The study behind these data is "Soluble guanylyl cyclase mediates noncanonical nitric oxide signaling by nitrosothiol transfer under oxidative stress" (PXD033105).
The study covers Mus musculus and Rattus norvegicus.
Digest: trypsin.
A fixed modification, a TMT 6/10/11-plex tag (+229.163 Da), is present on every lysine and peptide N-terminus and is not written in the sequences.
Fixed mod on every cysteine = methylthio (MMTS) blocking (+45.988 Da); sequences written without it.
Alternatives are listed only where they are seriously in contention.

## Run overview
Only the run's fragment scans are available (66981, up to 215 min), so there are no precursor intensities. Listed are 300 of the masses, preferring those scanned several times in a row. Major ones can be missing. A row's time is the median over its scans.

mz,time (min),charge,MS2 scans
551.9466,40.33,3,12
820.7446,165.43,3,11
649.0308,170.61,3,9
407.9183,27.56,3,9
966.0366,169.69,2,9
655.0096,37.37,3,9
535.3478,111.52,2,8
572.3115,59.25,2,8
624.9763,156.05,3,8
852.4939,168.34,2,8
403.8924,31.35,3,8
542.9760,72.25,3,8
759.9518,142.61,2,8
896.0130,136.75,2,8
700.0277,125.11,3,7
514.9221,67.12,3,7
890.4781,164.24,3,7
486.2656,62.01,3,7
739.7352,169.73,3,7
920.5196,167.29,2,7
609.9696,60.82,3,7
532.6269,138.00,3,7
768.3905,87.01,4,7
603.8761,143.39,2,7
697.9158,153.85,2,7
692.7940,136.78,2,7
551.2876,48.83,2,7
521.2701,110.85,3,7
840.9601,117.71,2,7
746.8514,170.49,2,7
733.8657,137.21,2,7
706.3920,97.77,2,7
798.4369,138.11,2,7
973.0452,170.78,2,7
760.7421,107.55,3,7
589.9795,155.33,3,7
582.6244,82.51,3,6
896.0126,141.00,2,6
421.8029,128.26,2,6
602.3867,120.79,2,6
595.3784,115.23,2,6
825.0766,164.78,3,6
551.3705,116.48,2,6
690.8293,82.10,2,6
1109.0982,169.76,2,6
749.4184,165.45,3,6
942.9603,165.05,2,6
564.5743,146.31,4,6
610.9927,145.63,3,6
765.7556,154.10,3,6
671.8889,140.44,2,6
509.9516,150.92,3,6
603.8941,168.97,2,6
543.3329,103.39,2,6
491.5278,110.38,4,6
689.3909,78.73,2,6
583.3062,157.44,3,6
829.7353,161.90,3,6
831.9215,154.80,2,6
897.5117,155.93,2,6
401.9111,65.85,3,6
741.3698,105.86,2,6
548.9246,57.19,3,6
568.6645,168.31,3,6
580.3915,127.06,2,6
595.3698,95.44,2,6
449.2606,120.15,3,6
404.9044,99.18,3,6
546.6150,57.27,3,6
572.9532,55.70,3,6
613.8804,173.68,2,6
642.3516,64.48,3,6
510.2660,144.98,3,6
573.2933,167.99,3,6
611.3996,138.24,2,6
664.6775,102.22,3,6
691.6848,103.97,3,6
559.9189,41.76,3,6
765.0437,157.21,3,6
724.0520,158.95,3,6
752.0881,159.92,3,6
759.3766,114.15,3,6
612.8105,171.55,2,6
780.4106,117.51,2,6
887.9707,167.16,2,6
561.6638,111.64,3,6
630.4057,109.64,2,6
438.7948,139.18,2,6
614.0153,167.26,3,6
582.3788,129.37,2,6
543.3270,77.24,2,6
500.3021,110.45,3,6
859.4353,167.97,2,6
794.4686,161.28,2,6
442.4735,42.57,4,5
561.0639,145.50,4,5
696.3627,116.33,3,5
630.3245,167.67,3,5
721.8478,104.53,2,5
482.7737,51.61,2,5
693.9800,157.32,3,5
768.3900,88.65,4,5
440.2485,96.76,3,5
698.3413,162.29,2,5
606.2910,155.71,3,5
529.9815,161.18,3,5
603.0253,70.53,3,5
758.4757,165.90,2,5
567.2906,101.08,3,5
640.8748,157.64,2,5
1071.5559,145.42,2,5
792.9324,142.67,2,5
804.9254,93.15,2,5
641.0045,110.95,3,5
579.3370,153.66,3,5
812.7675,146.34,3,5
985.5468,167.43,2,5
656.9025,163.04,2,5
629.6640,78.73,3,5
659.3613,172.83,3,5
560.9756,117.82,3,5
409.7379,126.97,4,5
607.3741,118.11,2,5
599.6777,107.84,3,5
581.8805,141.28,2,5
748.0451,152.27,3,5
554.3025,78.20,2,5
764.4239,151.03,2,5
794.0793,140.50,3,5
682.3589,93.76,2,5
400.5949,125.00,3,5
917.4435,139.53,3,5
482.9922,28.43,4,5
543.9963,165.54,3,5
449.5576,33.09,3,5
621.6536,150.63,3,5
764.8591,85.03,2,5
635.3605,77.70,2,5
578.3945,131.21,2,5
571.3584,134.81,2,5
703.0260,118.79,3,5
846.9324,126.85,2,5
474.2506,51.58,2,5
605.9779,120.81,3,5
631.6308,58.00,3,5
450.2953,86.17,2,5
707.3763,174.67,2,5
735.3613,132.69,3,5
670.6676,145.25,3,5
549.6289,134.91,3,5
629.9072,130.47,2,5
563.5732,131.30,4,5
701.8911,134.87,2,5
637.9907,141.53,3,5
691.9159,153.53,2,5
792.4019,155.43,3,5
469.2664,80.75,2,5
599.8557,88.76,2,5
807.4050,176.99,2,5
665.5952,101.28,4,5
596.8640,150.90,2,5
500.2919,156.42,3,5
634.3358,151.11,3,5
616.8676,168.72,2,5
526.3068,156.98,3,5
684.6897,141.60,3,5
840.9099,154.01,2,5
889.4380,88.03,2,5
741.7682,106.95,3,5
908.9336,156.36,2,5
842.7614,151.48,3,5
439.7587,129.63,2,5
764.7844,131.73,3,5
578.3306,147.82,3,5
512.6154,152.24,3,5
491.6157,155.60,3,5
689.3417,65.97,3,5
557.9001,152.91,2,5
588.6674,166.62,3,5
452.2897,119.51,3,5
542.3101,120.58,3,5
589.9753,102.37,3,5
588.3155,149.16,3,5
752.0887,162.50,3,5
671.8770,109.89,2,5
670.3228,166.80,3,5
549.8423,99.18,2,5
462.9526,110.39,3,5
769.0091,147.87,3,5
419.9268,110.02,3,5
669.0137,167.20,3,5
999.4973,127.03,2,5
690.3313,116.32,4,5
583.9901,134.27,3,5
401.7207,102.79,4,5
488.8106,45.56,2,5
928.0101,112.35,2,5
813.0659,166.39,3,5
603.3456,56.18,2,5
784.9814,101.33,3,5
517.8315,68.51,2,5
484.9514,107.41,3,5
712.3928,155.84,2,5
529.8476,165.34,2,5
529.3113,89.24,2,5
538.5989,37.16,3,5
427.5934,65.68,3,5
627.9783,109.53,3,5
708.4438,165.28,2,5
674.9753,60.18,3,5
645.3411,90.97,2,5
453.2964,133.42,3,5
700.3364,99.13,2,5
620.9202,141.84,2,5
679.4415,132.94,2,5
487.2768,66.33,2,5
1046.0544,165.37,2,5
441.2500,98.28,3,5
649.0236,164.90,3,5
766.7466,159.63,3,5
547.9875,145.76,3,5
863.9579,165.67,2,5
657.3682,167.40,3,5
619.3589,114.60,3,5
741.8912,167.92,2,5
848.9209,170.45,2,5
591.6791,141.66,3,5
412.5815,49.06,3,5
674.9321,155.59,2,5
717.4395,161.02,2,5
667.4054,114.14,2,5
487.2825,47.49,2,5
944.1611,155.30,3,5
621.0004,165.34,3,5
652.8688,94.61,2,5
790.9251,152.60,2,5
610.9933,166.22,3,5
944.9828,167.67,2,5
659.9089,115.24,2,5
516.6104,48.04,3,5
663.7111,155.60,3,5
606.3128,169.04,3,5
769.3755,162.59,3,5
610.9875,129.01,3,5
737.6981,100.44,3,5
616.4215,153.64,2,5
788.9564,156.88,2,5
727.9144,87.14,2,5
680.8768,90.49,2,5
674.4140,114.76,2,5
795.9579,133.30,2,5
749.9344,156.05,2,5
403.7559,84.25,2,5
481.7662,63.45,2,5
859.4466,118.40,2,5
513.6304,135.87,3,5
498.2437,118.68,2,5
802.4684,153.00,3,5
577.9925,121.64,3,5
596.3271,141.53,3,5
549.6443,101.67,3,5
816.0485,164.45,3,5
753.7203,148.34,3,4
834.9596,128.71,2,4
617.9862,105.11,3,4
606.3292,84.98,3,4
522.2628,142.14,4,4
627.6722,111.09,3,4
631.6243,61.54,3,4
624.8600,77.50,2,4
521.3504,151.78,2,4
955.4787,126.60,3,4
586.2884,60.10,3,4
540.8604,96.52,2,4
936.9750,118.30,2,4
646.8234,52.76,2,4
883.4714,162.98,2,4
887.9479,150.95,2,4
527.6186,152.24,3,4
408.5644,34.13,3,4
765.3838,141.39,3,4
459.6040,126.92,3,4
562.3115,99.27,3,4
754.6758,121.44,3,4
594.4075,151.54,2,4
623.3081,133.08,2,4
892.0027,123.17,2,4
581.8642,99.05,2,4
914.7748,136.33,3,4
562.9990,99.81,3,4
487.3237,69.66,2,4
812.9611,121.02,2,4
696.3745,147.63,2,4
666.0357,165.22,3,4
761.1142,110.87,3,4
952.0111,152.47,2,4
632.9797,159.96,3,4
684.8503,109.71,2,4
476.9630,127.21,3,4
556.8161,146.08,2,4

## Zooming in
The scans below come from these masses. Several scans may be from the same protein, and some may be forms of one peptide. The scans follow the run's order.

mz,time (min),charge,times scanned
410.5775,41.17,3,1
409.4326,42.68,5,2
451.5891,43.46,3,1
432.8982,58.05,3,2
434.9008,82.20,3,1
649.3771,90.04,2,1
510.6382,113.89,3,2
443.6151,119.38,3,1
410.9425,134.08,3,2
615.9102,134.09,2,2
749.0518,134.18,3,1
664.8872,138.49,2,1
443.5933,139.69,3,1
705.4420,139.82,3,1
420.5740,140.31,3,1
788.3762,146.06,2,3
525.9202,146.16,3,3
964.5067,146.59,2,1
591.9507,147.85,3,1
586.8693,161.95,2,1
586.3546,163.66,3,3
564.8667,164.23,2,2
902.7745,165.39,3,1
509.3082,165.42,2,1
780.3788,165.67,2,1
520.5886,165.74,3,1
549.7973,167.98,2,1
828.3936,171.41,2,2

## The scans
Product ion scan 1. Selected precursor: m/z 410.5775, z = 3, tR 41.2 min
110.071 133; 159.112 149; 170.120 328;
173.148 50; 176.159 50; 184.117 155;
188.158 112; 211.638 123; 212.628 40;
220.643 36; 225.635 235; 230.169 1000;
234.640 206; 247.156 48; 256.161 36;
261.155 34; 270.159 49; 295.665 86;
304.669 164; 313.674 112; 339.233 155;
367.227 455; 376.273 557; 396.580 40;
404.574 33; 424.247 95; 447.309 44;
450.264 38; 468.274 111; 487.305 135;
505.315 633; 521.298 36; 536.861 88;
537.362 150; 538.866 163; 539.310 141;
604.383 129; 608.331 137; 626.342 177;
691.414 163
Fragment annotation: 376.273 (y1 +K), 505.315 (y2 +E), 604.383 (y3 +V), 691.414 (y4 +S), 367.227 (b1 +H), 184.117 (b1^2+), 468.274 (b2 +T), 234.640 (b2^2+), 539.310 (b3 +A), 270.159 (b3^2+), 626.342 (b4 +S), 313.674 (b4^2+), 487.305 (y2-H2O), 450.264 (b2-H2O), 225.635 (b2-H2O^2+), 521.298 (b3-H2O), 261.155 (b3-H2O^2+), 608.331 (b4-H2O), 304.669 (b4-H2O^2+), 339.233 (a1), 404.574 (p-H2O^3+), 110.071 (imm H), 230.169 (tag ion)
First choice: HTASVEK
Probability: 99%
Protein: 3',5'-cyclic-AMP phosphodiesterase 4A (Pde4a, P54748, Rattus norvegicus) (or a close relative)

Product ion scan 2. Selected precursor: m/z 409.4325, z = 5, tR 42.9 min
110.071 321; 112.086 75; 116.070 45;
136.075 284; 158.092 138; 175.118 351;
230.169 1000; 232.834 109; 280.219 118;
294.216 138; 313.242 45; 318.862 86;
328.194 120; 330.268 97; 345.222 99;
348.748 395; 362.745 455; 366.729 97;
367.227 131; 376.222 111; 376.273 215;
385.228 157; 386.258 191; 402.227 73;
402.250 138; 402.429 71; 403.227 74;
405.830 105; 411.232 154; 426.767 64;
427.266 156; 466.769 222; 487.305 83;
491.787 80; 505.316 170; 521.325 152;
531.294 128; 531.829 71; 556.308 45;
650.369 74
Fragment annotation: 175.118 (y1 +R), 366.729 (y4^2+ +KAE), 402.250 (y5^2+ +A), 466.769 (y6^2+ +E), 531.294 (y7^2+ +E), 294.216 (b1^2+ +K), 362.745 (b2^2+ +H), 427.266 (b3^2+ +E), 491.787 (b4^2+ +E), 328.194 (b4^3+), 556.308 (b5^2+ +E), 158.092 (y1-NH3), 405.830 (p-H2O^5+), 110.071 (imm H), 112.086 (imm R-NH3), 230.169 (tag ion)
First choice: KHEEEEAKAER
Probability: 99%
Protein: Proteasome subunit alpha type-4 (Psma4, P21670, Rattus norvegicus)

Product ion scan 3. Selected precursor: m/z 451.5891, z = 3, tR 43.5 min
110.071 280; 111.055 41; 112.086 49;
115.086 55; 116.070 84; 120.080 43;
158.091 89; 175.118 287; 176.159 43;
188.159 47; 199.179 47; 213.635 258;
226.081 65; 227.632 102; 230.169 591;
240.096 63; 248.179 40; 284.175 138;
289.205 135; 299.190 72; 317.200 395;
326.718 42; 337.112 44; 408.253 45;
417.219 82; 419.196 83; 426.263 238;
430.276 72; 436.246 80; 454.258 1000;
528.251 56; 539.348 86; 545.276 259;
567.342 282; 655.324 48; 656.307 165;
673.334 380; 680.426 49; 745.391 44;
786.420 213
Fragment annotation: 175.118 (y1 +R), 417.219 (y3 +NQ), 545.276 (y4 +Q), 673.334 (y5 +Q), 786.420 (y6 +L), 317.200 (b1 +S), 454.258 (b2 +H), 227.632 (b2^2+), 567.342 (b3 +L), 284.175 (b3^2+), 680.426 (b4 +L), 158.091 (y1-NH3), 528.251 (y4-NH3), 656.307 (y5-NH3), 436.246 (b2-H2O), 289.205 (a1), 426.263 (a2), 539.348 (a3), 110.071 (imm H), 112.086 (imm R-NH3), 230.169 (tag ion)
First choice: SHLLQQNQR
Probability: 99%
Protein: Hamartin (Tsc1, Q9Z136, Rattus norvegicus)

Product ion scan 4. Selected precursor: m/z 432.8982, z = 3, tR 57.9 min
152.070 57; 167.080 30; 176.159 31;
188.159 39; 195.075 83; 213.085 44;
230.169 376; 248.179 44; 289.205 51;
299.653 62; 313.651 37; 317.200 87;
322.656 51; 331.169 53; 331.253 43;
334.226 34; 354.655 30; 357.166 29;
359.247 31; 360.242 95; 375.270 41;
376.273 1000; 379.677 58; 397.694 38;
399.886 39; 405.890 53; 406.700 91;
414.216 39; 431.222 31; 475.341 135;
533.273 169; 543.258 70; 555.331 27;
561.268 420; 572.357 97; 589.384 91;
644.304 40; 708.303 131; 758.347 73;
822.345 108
Fragment annotation: 376.273 (y1 +K), 475.341 (y2 +V), 589.384 (y3 +N), 317.200 (b1 +S), 561.268 (b3 +DE), 708.303 (b4 +M[+15.9949]), 822.345 (b5 +N), 359.247 (y1-NH3), 572.357 (y3-NH3), 414.216 (b2-H2O), 543.258 (b3-H2O), 644.304 (b4-CH4SO), 758.347 (b5-CH4SO), 289.205 (a1), 533.273 (a3), 230.169 (tag ion)
First choice: SDEM[+15.9949]NVK
Probability: 99%
Protein: Myosin light polypeptide 6 (Myl6, Q64119, Rattus norvegicus)

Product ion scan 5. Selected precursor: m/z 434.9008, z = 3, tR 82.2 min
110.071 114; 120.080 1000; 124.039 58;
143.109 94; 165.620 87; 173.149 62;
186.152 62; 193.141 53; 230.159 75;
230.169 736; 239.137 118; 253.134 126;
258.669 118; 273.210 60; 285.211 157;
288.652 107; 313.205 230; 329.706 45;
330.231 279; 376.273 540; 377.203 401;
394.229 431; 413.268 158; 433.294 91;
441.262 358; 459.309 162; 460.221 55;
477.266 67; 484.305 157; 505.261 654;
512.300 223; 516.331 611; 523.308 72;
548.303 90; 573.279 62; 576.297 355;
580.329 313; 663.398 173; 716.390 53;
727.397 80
Fragment annotation: 376.273 (y1 +K), 523.308 (y2 +M[+15.9949]), 580.329 (y3 +G), 727.397 (y4 +F), 377.203 (b1 +M[+15.9949]), 505.261 (b2 +Q), 576.297 (b3 +A), 459.309 (y2-CH4SO), 516.331 (y3-CH4SO), 663.398 (y4-CH4SO), 441.262 (b2-CH4SO), 512.300 (b3-CH4SO), 716.390 (b5-CH4SO), 477.266 (a2), 548.303 (a3), 120.080 (imm F), 230.169 (tag ion)
First choice: M[+15.9949]QAFGM[+15.9949]K
Probability: 99%
Protein: D-3-phosphoglycerate dehydrogenase (Phgdh, O08651, Rattus norvegicus)

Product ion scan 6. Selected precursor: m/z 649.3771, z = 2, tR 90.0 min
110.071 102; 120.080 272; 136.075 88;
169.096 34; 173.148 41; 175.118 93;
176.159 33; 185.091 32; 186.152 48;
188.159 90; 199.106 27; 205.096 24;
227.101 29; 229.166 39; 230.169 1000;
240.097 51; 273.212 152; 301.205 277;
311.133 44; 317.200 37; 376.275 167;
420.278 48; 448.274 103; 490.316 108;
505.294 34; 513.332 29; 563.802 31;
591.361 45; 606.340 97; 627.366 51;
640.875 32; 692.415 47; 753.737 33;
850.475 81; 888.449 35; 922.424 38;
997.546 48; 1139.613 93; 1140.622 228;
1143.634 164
Fragment annotation: 376.275 (y1 +K), 490.316 (y3 +GG), 591.361 (y4 +T), 692.415 (y5 +T), 850.475 (y7 +GT), 997.546 (y8 +F), 301.205 (b1 +A), 448.274 (b2 +F), 505.294 (b3 +G), 606.340 (b4 +T), 273.212 (a1), 420.278 (a2), 120.080 (imm F), 230.169 (tag ion)
First choice: AFGTTTGGK
Probability: 99%
Protein: Hamartin (Tsc1, Q9Z136, Rattus norvegicus)

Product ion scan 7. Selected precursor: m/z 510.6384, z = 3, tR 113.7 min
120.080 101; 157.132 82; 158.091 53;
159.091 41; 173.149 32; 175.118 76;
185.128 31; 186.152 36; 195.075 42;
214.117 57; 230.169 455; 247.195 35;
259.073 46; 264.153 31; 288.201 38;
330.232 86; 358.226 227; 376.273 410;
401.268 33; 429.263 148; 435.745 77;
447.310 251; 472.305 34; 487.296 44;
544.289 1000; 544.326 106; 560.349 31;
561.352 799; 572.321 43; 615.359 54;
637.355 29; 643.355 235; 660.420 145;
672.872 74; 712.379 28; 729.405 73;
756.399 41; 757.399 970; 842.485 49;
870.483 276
Fragment annotation: 376.273 (y1 +K), 447.310 (y2 +A), 561.352 (y3 +N), 660.420 (y4 +V), 358.226 (b1 +Q), 429.263 (b2 +A), 544.289 (b3 +D), 643.355 (b4 +V), 757.399 (b5 +N), 870.483 (b6 +L), 544.326 (y3-NH3), 330.232 (a1), 401.268 (a2), 615.359 (a4), 729.405 (a5), 842.485 (a6), 214.117 (int(VN)), 230.169 (tag ion)
First choice: QADVNLVNAK
Probability: 99%
Protein: D-3-phosphoglycerate dehydrogenase (Phgdh, O08651, Rattus norvegicus)

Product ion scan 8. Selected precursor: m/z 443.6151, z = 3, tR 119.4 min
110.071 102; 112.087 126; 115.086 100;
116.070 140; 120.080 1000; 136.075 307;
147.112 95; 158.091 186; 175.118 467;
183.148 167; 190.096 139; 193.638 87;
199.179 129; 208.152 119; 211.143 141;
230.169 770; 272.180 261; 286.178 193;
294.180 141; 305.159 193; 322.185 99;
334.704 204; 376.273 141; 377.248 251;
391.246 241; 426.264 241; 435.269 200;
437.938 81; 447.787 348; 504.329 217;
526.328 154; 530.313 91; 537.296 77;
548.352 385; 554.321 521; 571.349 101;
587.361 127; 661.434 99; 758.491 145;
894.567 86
Fragment annotation: 175.118 (y1 +R), 322.185 (y2 +F), 435.269 (y3 +L), 548.352 (y4 +L), 661.434 (y5 +L), 758.491 (y6 +P), 193.638 (b1^2+ +R), 571.349 (b3 +GQ), 286.178 (b3^2+), 334.704 (b4^2+ +P), 391.246 (b5^2+ +L), 894.567 (b6 +L), 447.787 (b6^2+), 504.329 (b7^2+ +L), 158.091 (y1-NH3), 305.159 (y2-NH3), 426.264 (b2-NH3), 554.321 (b3-NH3), 437.938 (p-NH3^3+), 183.148 (int(PL-CO)), 211.143 (int(PL)), 112.087 (imm R-NH3), 120.080 (imm F), 230.169 (tag ion)
First choice: RGQPLLLFR
Probability: 99%
Protein: D-3-phosphoglycerate dehydrogenase (Phgdh, O08651, Rattus norvegicus)

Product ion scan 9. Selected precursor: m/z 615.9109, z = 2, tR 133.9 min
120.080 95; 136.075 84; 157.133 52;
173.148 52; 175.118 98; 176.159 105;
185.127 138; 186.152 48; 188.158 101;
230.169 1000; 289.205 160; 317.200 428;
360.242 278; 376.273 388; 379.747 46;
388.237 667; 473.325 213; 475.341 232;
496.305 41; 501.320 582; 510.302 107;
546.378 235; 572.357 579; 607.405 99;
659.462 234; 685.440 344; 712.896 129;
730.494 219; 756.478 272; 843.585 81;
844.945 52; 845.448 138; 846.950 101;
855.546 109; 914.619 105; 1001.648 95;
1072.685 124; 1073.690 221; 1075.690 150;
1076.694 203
Fragment annotation: 376.273 (y1 +K), 475.341 (y2 +V), 546.378 (y3 +A), 659.462 (y4 +L), 730.494 (y5 +A), 843.585 (y6 +L), 914.619 (y7 +A), 317.200 (b1 +S), 388.237 (b2 +A), 501.320 (b3 +L), 572.357 (b4 +A), 685.440 (b5 +L), 756.478 (b6 +A), 855.546 (b7 +V), 289.205 (a1), 360.242 (a2), 473.325 (a3), 157.133 (int(AL-CO)), 185.127 (int(AL)), 230.169 (tag ion)
First choice: SALALAVK
Probability: 99%
Protein: Proteasome subunit alpha type-4 (Psma4, P21670, Rattus norvegicus)

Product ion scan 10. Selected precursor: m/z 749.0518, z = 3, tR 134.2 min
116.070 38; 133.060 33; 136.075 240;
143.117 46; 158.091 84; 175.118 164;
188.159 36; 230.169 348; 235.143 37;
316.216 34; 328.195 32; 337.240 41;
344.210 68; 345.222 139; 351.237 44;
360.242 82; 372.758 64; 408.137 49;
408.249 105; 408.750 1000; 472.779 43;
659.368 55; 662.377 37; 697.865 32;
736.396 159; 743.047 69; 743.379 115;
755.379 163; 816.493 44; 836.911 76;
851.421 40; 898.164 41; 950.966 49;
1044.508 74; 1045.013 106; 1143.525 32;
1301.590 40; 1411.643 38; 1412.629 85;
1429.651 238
Fragment annotation: 175.118 (y1 +R), 345.222 (y3 +GL), 736.396 (y6 +YVE), 851.421 (y7 +D), 1143.525 (y9 +YE), 1301.590 (y11 +GT), 1429.651 (y12 +Q), 344.210 (b1 +N), 351.237 (b2^2+ +K), 816.493 (b3 +D), 408.750 (b3^2+), 472.779 (b4^2+ +Q), 697.865 (b8^2+), 755.379 (b9^2+ +D), 836.911 (b10^2+ +Y), 950.966 (b12^2+ +VE), 158.091 (y1-NH3), 328.195 (y3-NH3), 1411.643 (y12-H2O), 1412.629 (y12-NH3), 316.216 (a1), 743.047 (p-H2O^3+), 743.379 (p-NH3^3+), 408.137 (int(YED)), 136.075 (imm Y), 230.169 (tag ion)
First choice: NKDQGTYEDYVEGLR
Probability: 99%
Protein: Myosin light polypeptide 6 (Myl6, Q64119, Rattus norvegicus)

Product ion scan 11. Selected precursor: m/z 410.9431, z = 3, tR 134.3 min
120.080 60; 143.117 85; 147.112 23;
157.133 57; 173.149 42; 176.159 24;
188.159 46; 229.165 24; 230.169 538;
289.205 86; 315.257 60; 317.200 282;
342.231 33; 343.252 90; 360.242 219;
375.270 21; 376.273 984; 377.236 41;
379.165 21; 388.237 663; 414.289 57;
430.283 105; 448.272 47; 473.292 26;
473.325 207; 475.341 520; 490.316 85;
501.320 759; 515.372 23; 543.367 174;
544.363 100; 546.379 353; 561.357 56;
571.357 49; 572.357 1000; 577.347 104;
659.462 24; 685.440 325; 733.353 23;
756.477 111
The same neutral mass as scan 9, in a different charge state and at about the same time. Recurring here: that scan's b3, b4, b5, b6, y1, y2, y3 and y4.
Fragment annotation: 376.273 (y1 +K), 475.341 (y2 +V), 546.379 (y3 +A), 659.462 (y4 +L), 317.200 (b1 +S), 388.237 (b2 +A), 501.320 (b3 +L), 572.357 (b4 +A), 685.440 (b5 +L), 756.477 (b6 +A), 289.205 (a1), 360.242 (a2), 473.325 (a3), 544.363 (a4), 230.169 (tag ion)
First choice: SALALAVK
Probability: 99%
Protein: Proteasome subunit alpha type-4 (Psma4, P21670, Rattus norvegicus)

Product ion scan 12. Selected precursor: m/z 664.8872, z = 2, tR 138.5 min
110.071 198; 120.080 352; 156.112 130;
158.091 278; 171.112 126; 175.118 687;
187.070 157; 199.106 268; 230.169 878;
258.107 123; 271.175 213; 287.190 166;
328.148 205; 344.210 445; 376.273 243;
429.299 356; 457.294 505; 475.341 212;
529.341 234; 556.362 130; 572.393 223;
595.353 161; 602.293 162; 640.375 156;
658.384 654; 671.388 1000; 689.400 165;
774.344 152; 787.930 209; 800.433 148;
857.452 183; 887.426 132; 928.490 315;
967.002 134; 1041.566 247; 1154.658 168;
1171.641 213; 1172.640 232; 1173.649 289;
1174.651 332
Fragment annotation: 175.118 (y1 +R), 529.341 (y5), 658.384 (y6 +E), 287.190 (b1 +G), 344.210 (b2 +G), 457.294 (b3 +I), 556.362 (b4 +V), 671.388 (b5 +D), 800.433 (b6 +E), 857.452 (b7 +G), 928.490 (b8 +A), 1041.566 (b9 +L), 1154.658 (b10 +L), 158.091 (y1-NH3), 271.175 (y2-NH3), 640.375 (y6-H2O), 429.299 (a3), 171.112 (int(GI)), 187.070 (int(EG)), 258.107 (int(EGA)), 230.169 (tag ion)
First choice: GGIVDEGALLR
Probability: 99%
Protein: D-3-phosphoglycerate dehydrogenase (Phgdh, O08651, Rattus norvegicus)

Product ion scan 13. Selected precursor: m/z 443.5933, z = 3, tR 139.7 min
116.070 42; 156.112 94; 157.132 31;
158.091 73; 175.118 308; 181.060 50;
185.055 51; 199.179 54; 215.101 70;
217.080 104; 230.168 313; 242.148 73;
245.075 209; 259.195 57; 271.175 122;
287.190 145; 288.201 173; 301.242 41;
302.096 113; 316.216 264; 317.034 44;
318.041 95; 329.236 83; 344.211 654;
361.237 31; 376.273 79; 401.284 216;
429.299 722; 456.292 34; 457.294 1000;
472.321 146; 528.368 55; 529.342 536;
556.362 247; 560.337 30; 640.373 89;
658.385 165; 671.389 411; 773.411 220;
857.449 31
The same neutral mass as scan 12, in a different charge state. The peaks in common include that scan's b2, b3, b4, b5, b7, y1, y5 and y6.
Fragment annotation: 175.118 (y1 +R), 288.201 (y2 +L), 401.284 (y3 +L), 472.321 (y4 +A), 529.342 (y5 +G), 658.385 (y6 +E), 773.411 (y7 +D), 287.190 (b1 +G), 344.211 (b2 +G), 457.294 (b3 +I), 556.362 (b4 +V), 671.389 (b5 +D), 857.449 (b7 +EG), 158.091 (y1-NH3), 271.175 (y2-NH3), 640.373 (y6-H2O), 259.195 (a1), 316.216 (a2), 429.299 (a3), 528.368 (a4), 215.101 (int(VD)), 217.080 (int(DE-CO)), 242.148 (int(GAL)), 245.075 (int(DE)), 302.096 (int(DEG)), 230.168 (tag ion)
First choice: GGIVDEGALLR
Probability: 99%
Protein: D-3-phosphoglycerate dehydrogenase (Phgdh, O08651, Rattus norvegicus)

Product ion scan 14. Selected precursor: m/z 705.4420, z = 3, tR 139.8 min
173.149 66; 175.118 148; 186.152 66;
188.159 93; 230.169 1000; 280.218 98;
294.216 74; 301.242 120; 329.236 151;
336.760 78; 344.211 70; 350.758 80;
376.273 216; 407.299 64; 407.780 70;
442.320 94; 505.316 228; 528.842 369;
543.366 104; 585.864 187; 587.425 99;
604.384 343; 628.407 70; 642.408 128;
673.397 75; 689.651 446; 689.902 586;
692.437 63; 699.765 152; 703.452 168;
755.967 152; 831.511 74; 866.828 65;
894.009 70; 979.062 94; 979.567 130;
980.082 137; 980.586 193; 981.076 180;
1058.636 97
Fragment annotation: 376.273 (y1 +K), 505.316 (y2 +E), 604.384 (y3 +V), 703.452 (y4 +V), 831.511 (y5 +Q), 1058.636 (y8 +GGL), 587.425 (b1 +K), 294.216 (b1^2+), 350.758 (b2^2+ +I), 407.299 (b3^2+ +L), 528.842 (b5^2+ +QD), 585.864 (b7^2+ +GG), 642.408 (b8^2+ +L), 755.967 (b10^2+ +QV), 699.765 (p-NH3^3+), 230.169 (tag ion)
First choice: KILQDGGLQVVEK
Probability: 99%
Protein: D-3-phosphoglycerate dehydrogenase (Phgdh, O08651, Rattus norvegicus)

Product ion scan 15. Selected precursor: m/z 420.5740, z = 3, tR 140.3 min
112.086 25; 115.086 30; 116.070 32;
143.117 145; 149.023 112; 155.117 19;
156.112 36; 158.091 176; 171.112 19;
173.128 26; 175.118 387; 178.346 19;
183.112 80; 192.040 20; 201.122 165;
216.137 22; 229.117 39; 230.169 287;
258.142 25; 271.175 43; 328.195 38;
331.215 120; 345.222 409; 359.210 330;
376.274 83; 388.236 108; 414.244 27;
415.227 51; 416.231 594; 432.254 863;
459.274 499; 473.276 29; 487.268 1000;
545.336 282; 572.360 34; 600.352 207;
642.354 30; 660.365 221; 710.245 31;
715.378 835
Fragment annotation: 175.118 (y1 +R), 345.222 (y3 +GL), 432.254 (y4 +S), 545.336 (y5 +L), 660.365 (y6 +D), 359.210 (b1 +E), 416.231 (b2 +G), 487.268 (b3 +A), 600.352 (b4 +L), 715.378 (b5 +D), 158.091 (y1-NH3), 271.175 (y2-NH3), 328.195 (y3-NH3), 414.244 (y4-H2O), 415.227 (y4-NH3), 642.354 (y6-H2O), 331.215 (a1), 388.236 (a2), 459.274 (a3), 572.360 (a4), 143.117 (int(GL-CO)), 171.112 (int(GL)), 173.128 (int(LS-CO)), 183.112 (int(LS-H2O)), 201.122 (int(LS)), 229.117 (int(LD)), 258.142 (int(LSG)), 112.086 (imm R-NH3), 230.169 (tag ion)
First choice: EGALDLSGLR
Probability: 99%
Protein: Phosphoenolpyruvate carboxykinase [GTP], mitochondrial (Pck2, F1LQJ7, Rattus norvegicus)

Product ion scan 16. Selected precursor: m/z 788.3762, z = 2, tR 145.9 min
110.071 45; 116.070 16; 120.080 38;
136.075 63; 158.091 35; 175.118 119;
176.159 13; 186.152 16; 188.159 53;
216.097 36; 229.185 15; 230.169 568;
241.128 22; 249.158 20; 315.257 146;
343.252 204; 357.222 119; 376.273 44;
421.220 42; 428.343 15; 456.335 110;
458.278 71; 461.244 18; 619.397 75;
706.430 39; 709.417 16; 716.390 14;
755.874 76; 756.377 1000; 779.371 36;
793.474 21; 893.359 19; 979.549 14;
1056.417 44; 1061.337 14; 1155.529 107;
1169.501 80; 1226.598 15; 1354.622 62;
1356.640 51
Fragment annotation: 175.118 (y1 +R), 421.220 (y3 +VM[+15.9949]), 343.252 (b1 +I), 456.335 (b2 +L), 619.397 (b3 +Y), 706.430 (b4 +S), 1155.529 (b8), 158.091 (y1-NH3), 357.222 (y3-CH4SO), 893.359 (y8-CH4SO), 1056.417 (y9-CH4SO), 1169.501 (y10-CH4SO), 315.257 (a1), 428.343 (a2), 756.377 (p-CH4SO^2+), 779.371 (p-H2O^2+), 136.075 (imm Y), 230.169 (tag ion)
First choice: ILYSQCGDVM[+15.9949]R
Probability: 99%
Protein: Myosin light polypeptide 6 (Myl6, Q64119, Rattus norvegicus)

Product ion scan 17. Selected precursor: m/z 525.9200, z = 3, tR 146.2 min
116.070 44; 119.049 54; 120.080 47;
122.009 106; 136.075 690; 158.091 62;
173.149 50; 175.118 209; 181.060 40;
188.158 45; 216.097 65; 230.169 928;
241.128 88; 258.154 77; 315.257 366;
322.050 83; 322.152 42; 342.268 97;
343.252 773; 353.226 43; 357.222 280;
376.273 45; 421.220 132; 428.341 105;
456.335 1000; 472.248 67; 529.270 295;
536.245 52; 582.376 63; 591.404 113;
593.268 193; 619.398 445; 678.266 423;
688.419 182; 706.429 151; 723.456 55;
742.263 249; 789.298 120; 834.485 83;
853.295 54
The same neutral mass as scan 16, in a different charge state and at about the same time. Shared peaks include that scan's b1, b2, b3, b4, y1 and y3.
Fragment annotation: 175.118 (y1 +R), 322.152 (y2 +M[+15.9949]), 421.220 (y3 +V), 536.245 (y4 +D), 593.268 (y5 +G), 742.263 (y6 +C), 343.252 (b1 +I), 456.335 (b2 +L), 619.398 (b3 +Y), 706.429 (b4 +S), 834.485 (b5 +Q), 158.091 (y1-NH3), 258.154 (y2-CH4SO), 357.222 (y3-CH4SO), 472.248 (y4-CH4SO), 529.270 (y5-CH4SO), 678.266 (y6-CH4SO), 853.295 (y7-NH3), 688.419 (b4-H2O), 315.257 (a1), 428.341 (a2), 591.404 (a3), 216.097 (int(SQ)), 322.050 (int(CGD)), 136.075 (imm Y), 230.169 (tag ion)
First choice: ILYSQCGDVM[+15.9949]R
Probability: 99%
Protein: Myosin light polypeptide 6 (Myl6, Q64119, Rattus norvegicus)

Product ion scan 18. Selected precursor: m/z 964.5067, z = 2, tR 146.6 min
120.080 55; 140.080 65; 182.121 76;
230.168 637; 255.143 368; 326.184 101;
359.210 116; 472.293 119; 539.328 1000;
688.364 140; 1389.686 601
Fragment annotation: 539.328 (y5), 359.210 (b1 +E), 472.293 (b2 +L), 688.364 (b4 +SE), 1389.686 (b11), 255.143 (y2-NH3), 326.184 (y3-NH3), 230.168 (tag ion)
First choice: ELSEITTAEADPVAPR
Probability: 90%
Protein: Hamartin (Tsc1, Q9Z136, Rattus norvegicus)

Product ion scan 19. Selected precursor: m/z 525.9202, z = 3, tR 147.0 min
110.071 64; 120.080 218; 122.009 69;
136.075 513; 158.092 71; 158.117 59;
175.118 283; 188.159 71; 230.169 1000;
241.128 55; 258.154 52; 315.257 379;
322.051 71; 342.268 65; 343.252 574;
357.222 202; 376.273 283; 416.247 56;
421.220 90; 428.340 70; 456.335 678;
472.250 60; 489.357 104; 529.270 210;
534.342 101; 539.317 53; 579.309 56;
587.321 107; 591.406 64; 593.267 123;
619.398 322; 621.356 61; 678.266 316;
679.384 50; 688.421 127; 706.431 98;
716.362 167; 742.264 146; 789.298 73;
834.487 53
The same precursor as scan 17. The peaks in common include that scan's b2, b3, b4, b5, y1, y3, y5 and y6.
Fragment annotation: 175.118 (y1 +R), 421.220 (y3 +VM[+15.9949]), 593.267 (y5 +GD), 742.264 (y6 +C), 343.252 (b1 +I), 456.335 (b2 +L), 619.398 (b3 +Y), 706.431 (b4 +S), 834.487 (b5 +Q), 158.092 (y1-NH3), 258.154 (y2-CH4SO), 357.222 (y3-CH4SO), 472.250 (y4-CH4SO), 529.270 (y5-CH4SO), 678.266 (y6-CH4SO), 688.421 (b4-H2O), 315.257 (a1), 428.340 (a2), 591.406 (a3), 322.051 (int(CGD)), 136.075 (imm Y), 230.169 (tag ion)
First choice: ILYSQCGDVM[+15.9949]R
Probability: 99%
Protein: Myosin light polypeptide 6 (Myl6, Q64119, Rattus norvegicus)

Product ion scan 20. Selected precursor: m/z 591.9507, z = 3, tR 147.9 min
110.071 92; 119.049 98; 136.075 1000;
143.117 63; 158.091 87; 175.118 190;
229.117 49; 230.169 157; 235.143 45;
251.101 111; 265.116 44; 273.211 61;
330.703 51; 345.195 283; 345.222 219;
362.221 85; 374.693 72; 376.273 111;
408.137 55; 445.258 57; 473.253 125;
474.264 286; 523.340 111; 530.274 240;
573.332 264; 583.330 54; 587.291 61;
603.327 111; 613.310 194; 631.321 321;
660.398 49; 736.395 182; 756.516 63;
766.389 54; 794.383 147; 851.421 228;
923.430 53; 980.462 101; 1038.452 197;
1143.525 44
Against scan 10, this peptide measures about 471.30 Da lighter. Shared peaks include that scan's y1, y3, y6, y7 and y9. Moved by the same mass: that scan's b3 to 345.195 (b1 here).
Fragment annotation: 175.118 (y1 +R), 345.222 (y3 +GL), 474.264 (y4 +E), 573.332 (y5 +V), 736.395 (y6 +Y), 851.421 (y7 +D), 980.462 (y8 +E), 1143.525 (y9 +Y), 345.195 (b1 +D), 473.253 (b2 +Q), 530.274 (b3 +G), 631.321 (b4 +T), 794.383 (b5 +Y), 923.430 (b6 +E), 1038.452 (b7 +D), 158.091 (y1-NH3), 613.310 (b4-H2O), 445.258 (a2), 603.327 (a4), 766.389 (a5), 229.117 (int(VE)), 265.116 (int(TY)), 408.137 (int(YED)), 136.075 (imm Y), 230.169 (tag ion)
First choice: DQGTYEDYVEGLR
Probability: 99%
Protein: Myosin light polypeptide 6 (Myl6, Q64119, Rattus norvegicus)

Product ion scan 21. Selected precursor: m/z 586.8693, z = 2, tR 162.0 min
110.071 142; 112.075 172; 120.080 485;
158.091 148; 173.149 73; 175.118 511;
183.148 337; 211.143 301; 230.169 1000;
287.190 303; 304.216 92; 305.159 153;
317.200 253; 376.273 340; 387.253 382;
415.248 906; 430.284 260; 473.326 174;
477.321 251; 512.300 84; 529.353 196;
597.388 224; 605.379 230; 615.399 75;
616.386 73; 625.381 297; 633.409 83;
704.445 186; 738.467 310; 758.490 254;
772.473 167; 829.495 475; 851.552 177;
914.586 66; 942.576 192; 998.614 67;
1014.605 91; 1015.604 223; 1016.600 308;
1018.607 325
Relative to scan 8, the neutral mass is about 156.10 Da lighter. Recurring here: scan 8's y1 and y6. Moved by the same mass: scan 8's b3 to 415.248 (b2 here), b6 to 738.467 (b5 here).
Fragment annotation: 175.118 (y1 +R), 758.490 (y6), 287.190 (b1 +G), 415.248 (b2 +Q), 512.300 (b3 +P), 625.381 (b4 +L), 738.467 (b5 +L), 851.552 (b6 +L), 998.614 (b7 +F), 158.091 (y1-NH3), 305.159 (y2-NH3), 387.253 (a2), 597.388 (a4), 120.080 (imm F), 230.169 (tag ion)
First choice: GQPLLLFR
Probability: 99%
Protein: D-3-phosphoglycerate dehydrogenase (Phgdh, O08651, Rattus norvegicus)

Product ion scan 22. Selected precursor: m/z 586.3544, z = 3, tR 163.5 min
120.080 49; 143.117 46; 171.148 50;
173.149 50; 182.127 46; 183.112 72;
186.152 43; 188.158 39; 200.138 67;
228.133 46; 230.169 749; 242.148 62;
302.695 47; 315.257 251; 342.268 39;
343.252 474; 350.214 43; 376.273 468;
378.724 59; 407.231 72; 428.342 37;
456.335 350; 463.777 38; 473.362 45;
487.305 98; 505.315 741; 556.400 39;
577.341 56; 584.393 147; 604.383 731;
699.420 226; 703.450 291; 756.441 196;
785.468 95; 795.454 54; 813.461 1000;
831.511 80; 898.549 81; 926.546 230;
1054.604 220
Relative to scan 14, the neutral mass is about 357.26 Da lighter. Shared peaks include scan 14's y1, y2, y3, y4 and y5.
Fragment annotation: 376.273 (y1 +K), 505.315 (y2 +E), 604.383 (y3 +V), 302.695 (y3^2+), 703.450 (y4 +V), 831.511 (y5 +Q), 343.252 (b1 +I), 456.335 (b2 +L), 584.393 (b3 +Q), 699.420 (b4 +D), 756.441 (b5 +G), 813.461 (b6 +G), 926.546 (b7 +L), 1054.604 (b8 +Q), 487.305 (y2-H2O), 795.454 (b6-H2O), 315.257 (a1), 428.342 (a2), 556.400 (a3), 785.468 (a6), 898.549 (a7), 200.138 (int(QV-CO)), 228.133 (int(QV)), 242.148 (int(LQ)), 230.169 (tag ion)
First choice: ILQDGGLQVVEK
Probability: 99%
Protein: D-3-phosphoglycerate dehydrogenase (Phgdh, O08651, Rattus norvegicus)

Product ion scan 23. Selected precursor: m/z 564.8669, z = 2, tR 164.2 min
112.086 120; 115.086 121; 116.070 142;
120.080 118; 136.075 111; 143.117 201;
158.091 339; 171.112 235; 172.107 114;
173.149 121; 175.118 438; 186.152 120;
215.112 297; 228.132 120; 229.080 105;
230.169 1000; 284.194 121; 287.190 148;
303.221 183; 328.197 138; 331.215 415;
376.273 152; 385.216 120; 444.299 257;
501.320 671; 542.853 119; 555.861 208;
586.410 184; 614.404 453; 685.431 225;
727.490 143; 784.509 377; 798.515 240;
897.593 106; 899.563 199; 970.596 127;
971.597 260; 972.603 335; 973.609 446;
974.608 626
Fragment annotation: 175.118 (y1 +R), 685.431 (y7), 798.515 (y8 +L), 331.215 (b1 +T), 444.299 (b2 +L), 501.320 (b3 +G), 614.404 (b4 +I), 727.490 (b5 +L), 784.509 (b6 +G), 897.593 (b7 +L), 158.091 (y1-NH3), 215.112 (y2-NH3), 328.197 (y3-NH3), 385.216 (y4-NH3), 303.221 (a1), 586.410 (a4), 555.861 (p-H2O^2+), 143.117 (int(LG-CO)), 171.112 (int(LG)), 228.132 (int(GLG)), 284.194 (int(LGI)), 112.086 (imm R-NH3), 230.169 (tag ion)
First choice: TLGILGLGR
Probability: 50%
Competing matches: TLGIIGLGR (prob. 50%)
Mass alone cannot separate the I and L versions.
Protein: D-3-phosphoglycerate dehydrogenase (Phgdh, O08651, Rattus norvegicus) (or a close relative)

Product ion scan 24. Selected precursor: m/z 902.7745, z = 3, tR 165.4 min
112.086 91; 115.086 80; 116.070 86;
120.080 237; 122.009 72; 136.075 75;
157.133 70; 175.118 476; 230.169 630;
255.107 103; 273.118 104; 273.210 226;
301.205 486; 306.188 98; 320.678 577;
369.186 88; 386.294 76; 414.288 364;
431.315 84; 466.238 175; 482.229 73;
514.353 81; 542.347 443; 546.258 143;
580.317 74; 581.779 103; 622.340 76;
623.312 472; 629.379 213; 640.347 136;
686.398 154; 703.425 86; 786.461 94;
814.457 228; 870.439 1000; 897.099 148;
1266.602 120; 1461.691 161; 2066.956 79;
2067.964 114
Fragment annotation: 175.118 (y1 +R), 640.347 (y5), 320.678 (y5^2+), 623.312 (y10^2+), 301.205 (b1 +A), 414.288 (b2 +L), 542.347 (b3 +Q), 629.379 (b4 +S), 686.398 (b5 +G), 814.457 (b6 +Q), 1461.691 (b13), 2066.956 (b18), 1266.602 (b22^2+), 273.118 (y2-NH3), 622.340 (y5-H2O), 273.210 (a1), 386.294 (a2), 514.353 (a3), 786.461 (a6), 897.099 (p-NH3^3+), 369.186 (int(PRD)), 466.238 (int(PPRD)), 112.086 (imm R-NH3), 120.080 (imm F), 230.169 (tag ion), 2067.964 (b18 13C)
First choice: ALQSGQCAGAALDVFTEEPPRDR
Probability: 90%
Protein: D-3-phosphoglycerate dehydrogenase (Phgdh, O08651, Rattus norvegicus)

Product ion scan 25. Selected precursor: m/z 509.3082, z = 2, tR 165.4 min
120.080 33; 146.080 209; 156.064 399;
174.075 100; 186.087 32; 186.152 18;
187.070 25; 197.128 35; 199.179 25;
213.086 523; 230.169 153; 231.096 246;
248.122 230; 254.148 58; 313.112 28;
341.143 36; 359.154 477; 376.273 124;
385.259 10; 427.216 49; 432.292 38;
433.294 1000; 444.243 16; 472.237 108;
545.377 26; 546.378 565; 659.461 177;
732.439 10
Fragment annotation: no ion series assigned
First choice: unidentified

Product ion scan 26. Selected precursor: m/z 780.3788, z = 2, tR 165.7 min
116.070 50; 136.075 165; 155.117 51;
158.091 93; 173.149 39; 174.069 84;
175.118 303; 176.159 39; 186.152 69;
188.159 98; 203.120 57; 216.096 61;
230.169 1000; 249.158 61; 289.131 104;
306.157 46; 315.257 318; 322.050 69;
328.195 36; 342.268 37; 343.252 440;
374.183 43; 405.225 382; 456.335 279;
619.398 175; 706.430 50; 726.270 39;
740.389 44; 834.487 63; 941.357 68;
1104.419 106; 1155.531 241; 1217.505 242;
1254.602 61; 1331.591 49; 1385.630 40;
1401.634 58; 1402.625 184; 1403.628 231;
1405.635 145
Relative to scan 16, the neutral mass is about 15.99 Da lighter. Recurring here: scan 16's b1, b2, b3, b4, b8 and y1. Shifted by that mass: scan 16's y3 to 405.225.
Fragment annotation: 175.118 (y1 +R), 306.157 (y2 +M), 405.225 (y3 +V), 726.270 (y6 +CGD), 941.357 (y8 +SQ), 1104.419 (y9 +Y), 1217.505 (y10 +L), 343.252 (b1 +I), 456.335 (b2 +L), 619.398 (b3 +Y), 706.430 (b4 +S), 834.487 (b5 +Q), 1155.531 (b8 +CGD), 1254.602 (b9 +V), 1385.630 (b10 +M), 158.091 (y1-NH3), 289.131 (y2-NH3), 315.257 (a1), 216.096 (int(SQ)), 322.050 (int(CGD)), 136.075 (imm Y), 230.169 (tag ion)
First choice: ILYSQCGDVMR
Probability: 99%
Protein: Myosin light polypeptide 6 (Myl6, Q64119, Rattus norvegicus)

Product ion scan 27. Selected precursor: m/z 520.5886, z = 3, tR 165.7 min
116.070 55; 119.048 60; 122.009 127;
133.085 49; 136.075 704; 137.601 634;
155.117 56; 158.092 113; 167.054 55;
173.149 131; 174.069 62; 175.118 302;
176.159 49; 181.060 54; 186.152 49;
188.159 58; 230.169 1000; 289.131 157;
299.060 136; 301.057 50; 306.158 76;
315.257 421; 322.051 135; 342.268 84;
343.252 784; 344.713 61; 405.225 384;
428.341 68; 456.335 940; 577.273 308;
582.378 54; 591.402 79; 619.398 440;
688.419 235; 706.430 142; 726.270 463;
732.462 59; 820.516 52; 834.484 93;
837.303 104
Same neutral mass as scan 26, at another charge and at about the same time. Recurring here: that scan's b2, b3, b4, b5, y1, y2, y3 and y6.
Fragment annotation: 175.118 (y1 +R), 306.158 (y2 +M), 405.225 (y3 +V), 577.273 (y5 +GD), 726.270 (y6 +C), 343.252 (b1 +I), 456.335 (b2 +L), 619.398 (b3 +Y), 706.430 (b4 +S), 834.484 (b5 +Q), 158.092 (y1-NH3), 289.131 (y2-NH3), 837.303 (y7-NH3), 688.419 (b4-H2O), 315.257 (a1), 428.341 (a2), 591.402 (a3), 322.051 (int(CGD)), 136.075 (imm Y), 230.169 (tag ion)
First choice: ILYSQCGDVMR
Probability: 99%
Protein: Myosin light polypeptide 6 (Myl6, Q64119, Rattus norvegicus)

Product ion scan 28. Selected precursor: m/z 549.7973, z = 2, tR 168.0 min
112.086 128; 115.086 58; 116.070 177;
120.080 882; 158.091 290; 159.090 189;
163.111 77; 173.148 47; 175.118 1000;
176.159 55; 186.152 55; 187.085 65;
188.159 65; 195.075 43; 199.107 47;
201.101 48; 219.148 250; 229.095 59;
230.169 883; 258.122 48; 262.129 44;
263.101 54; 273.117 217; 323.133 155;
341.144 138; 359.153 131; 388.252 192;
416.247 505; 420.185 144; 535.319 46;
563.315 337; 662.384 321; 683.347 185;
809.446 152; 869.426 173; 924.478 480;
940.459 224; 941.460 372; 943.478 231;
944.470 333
Fragment annotation: no ion series assigned
First choice: no confident match

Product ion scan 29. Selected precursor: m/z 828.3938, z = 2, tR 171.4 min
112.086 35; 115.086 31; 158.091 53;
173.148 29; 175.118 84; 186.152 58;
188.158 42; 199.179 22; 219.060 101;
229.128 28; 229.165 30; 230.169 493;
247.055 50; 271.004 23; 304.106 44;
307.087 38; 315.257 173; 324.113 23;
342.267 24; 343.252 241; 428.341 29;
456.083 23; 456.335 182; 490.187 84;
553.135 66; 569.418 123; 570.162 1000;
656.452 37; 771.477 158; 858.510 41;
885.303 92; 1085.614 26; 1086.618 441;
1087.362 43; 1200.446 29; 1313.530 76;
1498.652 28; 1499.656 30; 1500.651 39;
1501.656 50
Fragment annotation: 175.118 (y1 +R), 324.113 (y2 +C), 570.162 (y4 +PC), 885.303 (y7 +SLD), 1087.362 (y9 +SD), 1200.446 (y10 +I), 1313.530 (y11 +L), 343.252 (b1 +I), 456.335 (b2 +L), 569.418 (b3 +I), 656.452 (b4 +S), 771.477 (b5 +D), 858.510 (b6 +S), 1086.618 (b8 +LD), 158.091 (y1-NH3), 307.087 (y2-NH3), 456.083 (y3-NH3), 553.135 (y4-NH3), 315.257 (a1), 428.341 (a2), 219.060 (int(PC-CO)), 247.055 (int(PC)), 112.086 (imm R-NH3), 230.169 (tag ion)
First choice: ILISDSLDPCCR
Probability: 99%
Protein: D-3-phosphoglycerate dehydrogenase (Phgdh, O08651, Rattus norvegicus)

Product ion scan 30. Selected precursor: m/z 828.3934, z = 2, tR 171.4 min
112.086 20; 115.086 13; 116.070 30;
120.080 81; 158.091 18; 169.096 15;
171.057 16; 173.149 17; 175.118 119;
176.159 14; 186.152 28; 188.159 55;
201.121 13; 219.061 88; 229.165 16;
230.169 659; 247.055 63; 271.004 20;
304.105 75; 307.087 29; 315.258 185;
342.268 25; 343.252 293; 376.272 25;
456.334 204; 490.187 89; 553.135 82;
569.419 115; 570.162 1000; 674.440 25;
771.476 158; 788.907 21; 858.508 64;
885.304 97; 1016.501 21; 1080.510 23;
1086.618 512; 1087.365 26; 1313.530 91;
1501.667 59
The same precursor as scan 29 and at about the same time. Shared peaks include scan 29's b5, b6, b8, y1, y4, y7, y9 and y11.
Fragment annotation: 175.118 (y1 +R), 570.162 (y4 +PCC), 885.304 (y7 +SLD), 1087.365 (y9 +SD), 1313.530 (y11 +LI), 343.252 (b1 +I), 456.334 (b2 +L), 569.419 (b3 +I), 771.476 (b5 +SD), 858.508 (b6 +S), 1086.618 (b8 +LD), 158.091 (y1-NH3), 307.087 (y2-NH3), 553.135 (y4-NH3), 315.258 (a1), 201.121 (int(IS)), 219.061 (int(PC-CO)), 247.055 (int(PC)), 112.086 (imm R-NH3), 230.169 (tag ion)
First choice: ILISDSLDPCCR
Probability: 99%
Protein: D-3-phosphoglycerate dehydrogenase (Phgdh, O08651, Rattus norvegicus)

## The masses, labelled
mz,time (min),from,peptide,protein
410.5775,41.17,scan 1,HTASVEK,Pde4a (or a close relative)
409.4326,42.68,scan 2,KHEEEEAKAER,Psma4
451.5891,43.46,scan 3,SHLLQQNQR,Tsc1
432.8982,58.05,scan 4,SDEM[+15.9949]NVK,Myl6
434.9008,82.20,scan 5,M[+15.9949]QAFGM[+15.9949]K,Phgdh
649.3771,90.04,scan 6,AFGTTTGGK,Tsc1
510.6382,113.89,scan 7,QADVNLVNAK,Phgdh
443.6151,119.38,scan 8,RGQPLLLFR,Phgdh
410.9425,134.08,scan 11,SALALAVK,Psma4
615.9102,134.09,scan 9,SALALAVK,Psma4
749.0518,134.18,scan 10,NKDQGTYEDYVEGLR,Myl6
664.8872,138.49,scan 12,GGIVDEGALLR,Phgdh
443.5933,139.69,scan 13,GGIVDEGALLR,Phgdh
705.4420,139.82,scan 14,KILQDGGLQVVEK,Phgdh
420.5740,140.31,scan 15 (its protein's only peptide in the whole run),EGALDLSGLR,Pck2 (rests on one peptide)
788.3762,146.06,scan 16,ILYSQCGDVM[+15.9949]R,Myl6
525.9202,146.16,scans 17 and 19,ILYSQCGDVM[+15.9949]R,Myl6
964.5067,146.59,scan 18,ELSEITTAEADPVAPR,Tsc1
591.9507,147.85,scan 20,DQGTYEDYVEGLR,Myl6
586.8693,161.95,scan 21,GQPLLLFR,Phgdh
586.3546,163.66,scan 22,ILQDGGLQVVEK,Phgdh
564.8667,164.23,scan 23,TLGILGLGR (I or L uncertain),Phgdh (or a close relative)
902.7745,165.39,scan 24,ALQSGQCAGAALDVFTEEPPRDR,Phgdh
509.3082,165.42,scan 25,unassigned,-
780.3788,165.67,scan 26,ILYSQCGDVMR,Myl6
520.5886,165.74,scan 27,ILYSQCGDVMR,Myl6
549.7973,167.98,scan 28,unassigned,-
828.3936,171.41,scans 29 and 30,ILISDSLDPCCR,Phgdh

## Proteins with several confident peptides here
- Scans 2, 9 and 11: 2 peptides of Proteasome subunit alpha type-4 (Psma4, P21670, Rattus norvegicus). These scans cover residues 188-195 and 239-249 of its 261 residues.
- Scans 3, 6 and 18: 3 peptides of Hamartin (Tsc1, Q9Z136, Rattus norvegicus). These scans cover residues 376-384, 485-500 and 893-901 of its 1163 residues.
- Scans 4, 10, 16, 17, 19, 20, 26 and 27: 4 peptides of Myosin light polypeptide 6 (Myl6, Q64119, Rattus norvegicus). These scans cover residues 27-37, 57-63 and 80-94 of its 151 residues.
- Scans 5, 7, 8, 12, 13, 14, 21, 22, 23, 24, 29 and 30: 10 peptides of D-3-phosphoglycerate dehydrogenase (Phgdh, O08651, Rattus norvegicus). These scans cover residues 9-33, 147-155, 164-170, 237-270, 385-394 and 461-469 of its 533 residues. 1 of the peptides could also come from a close relative.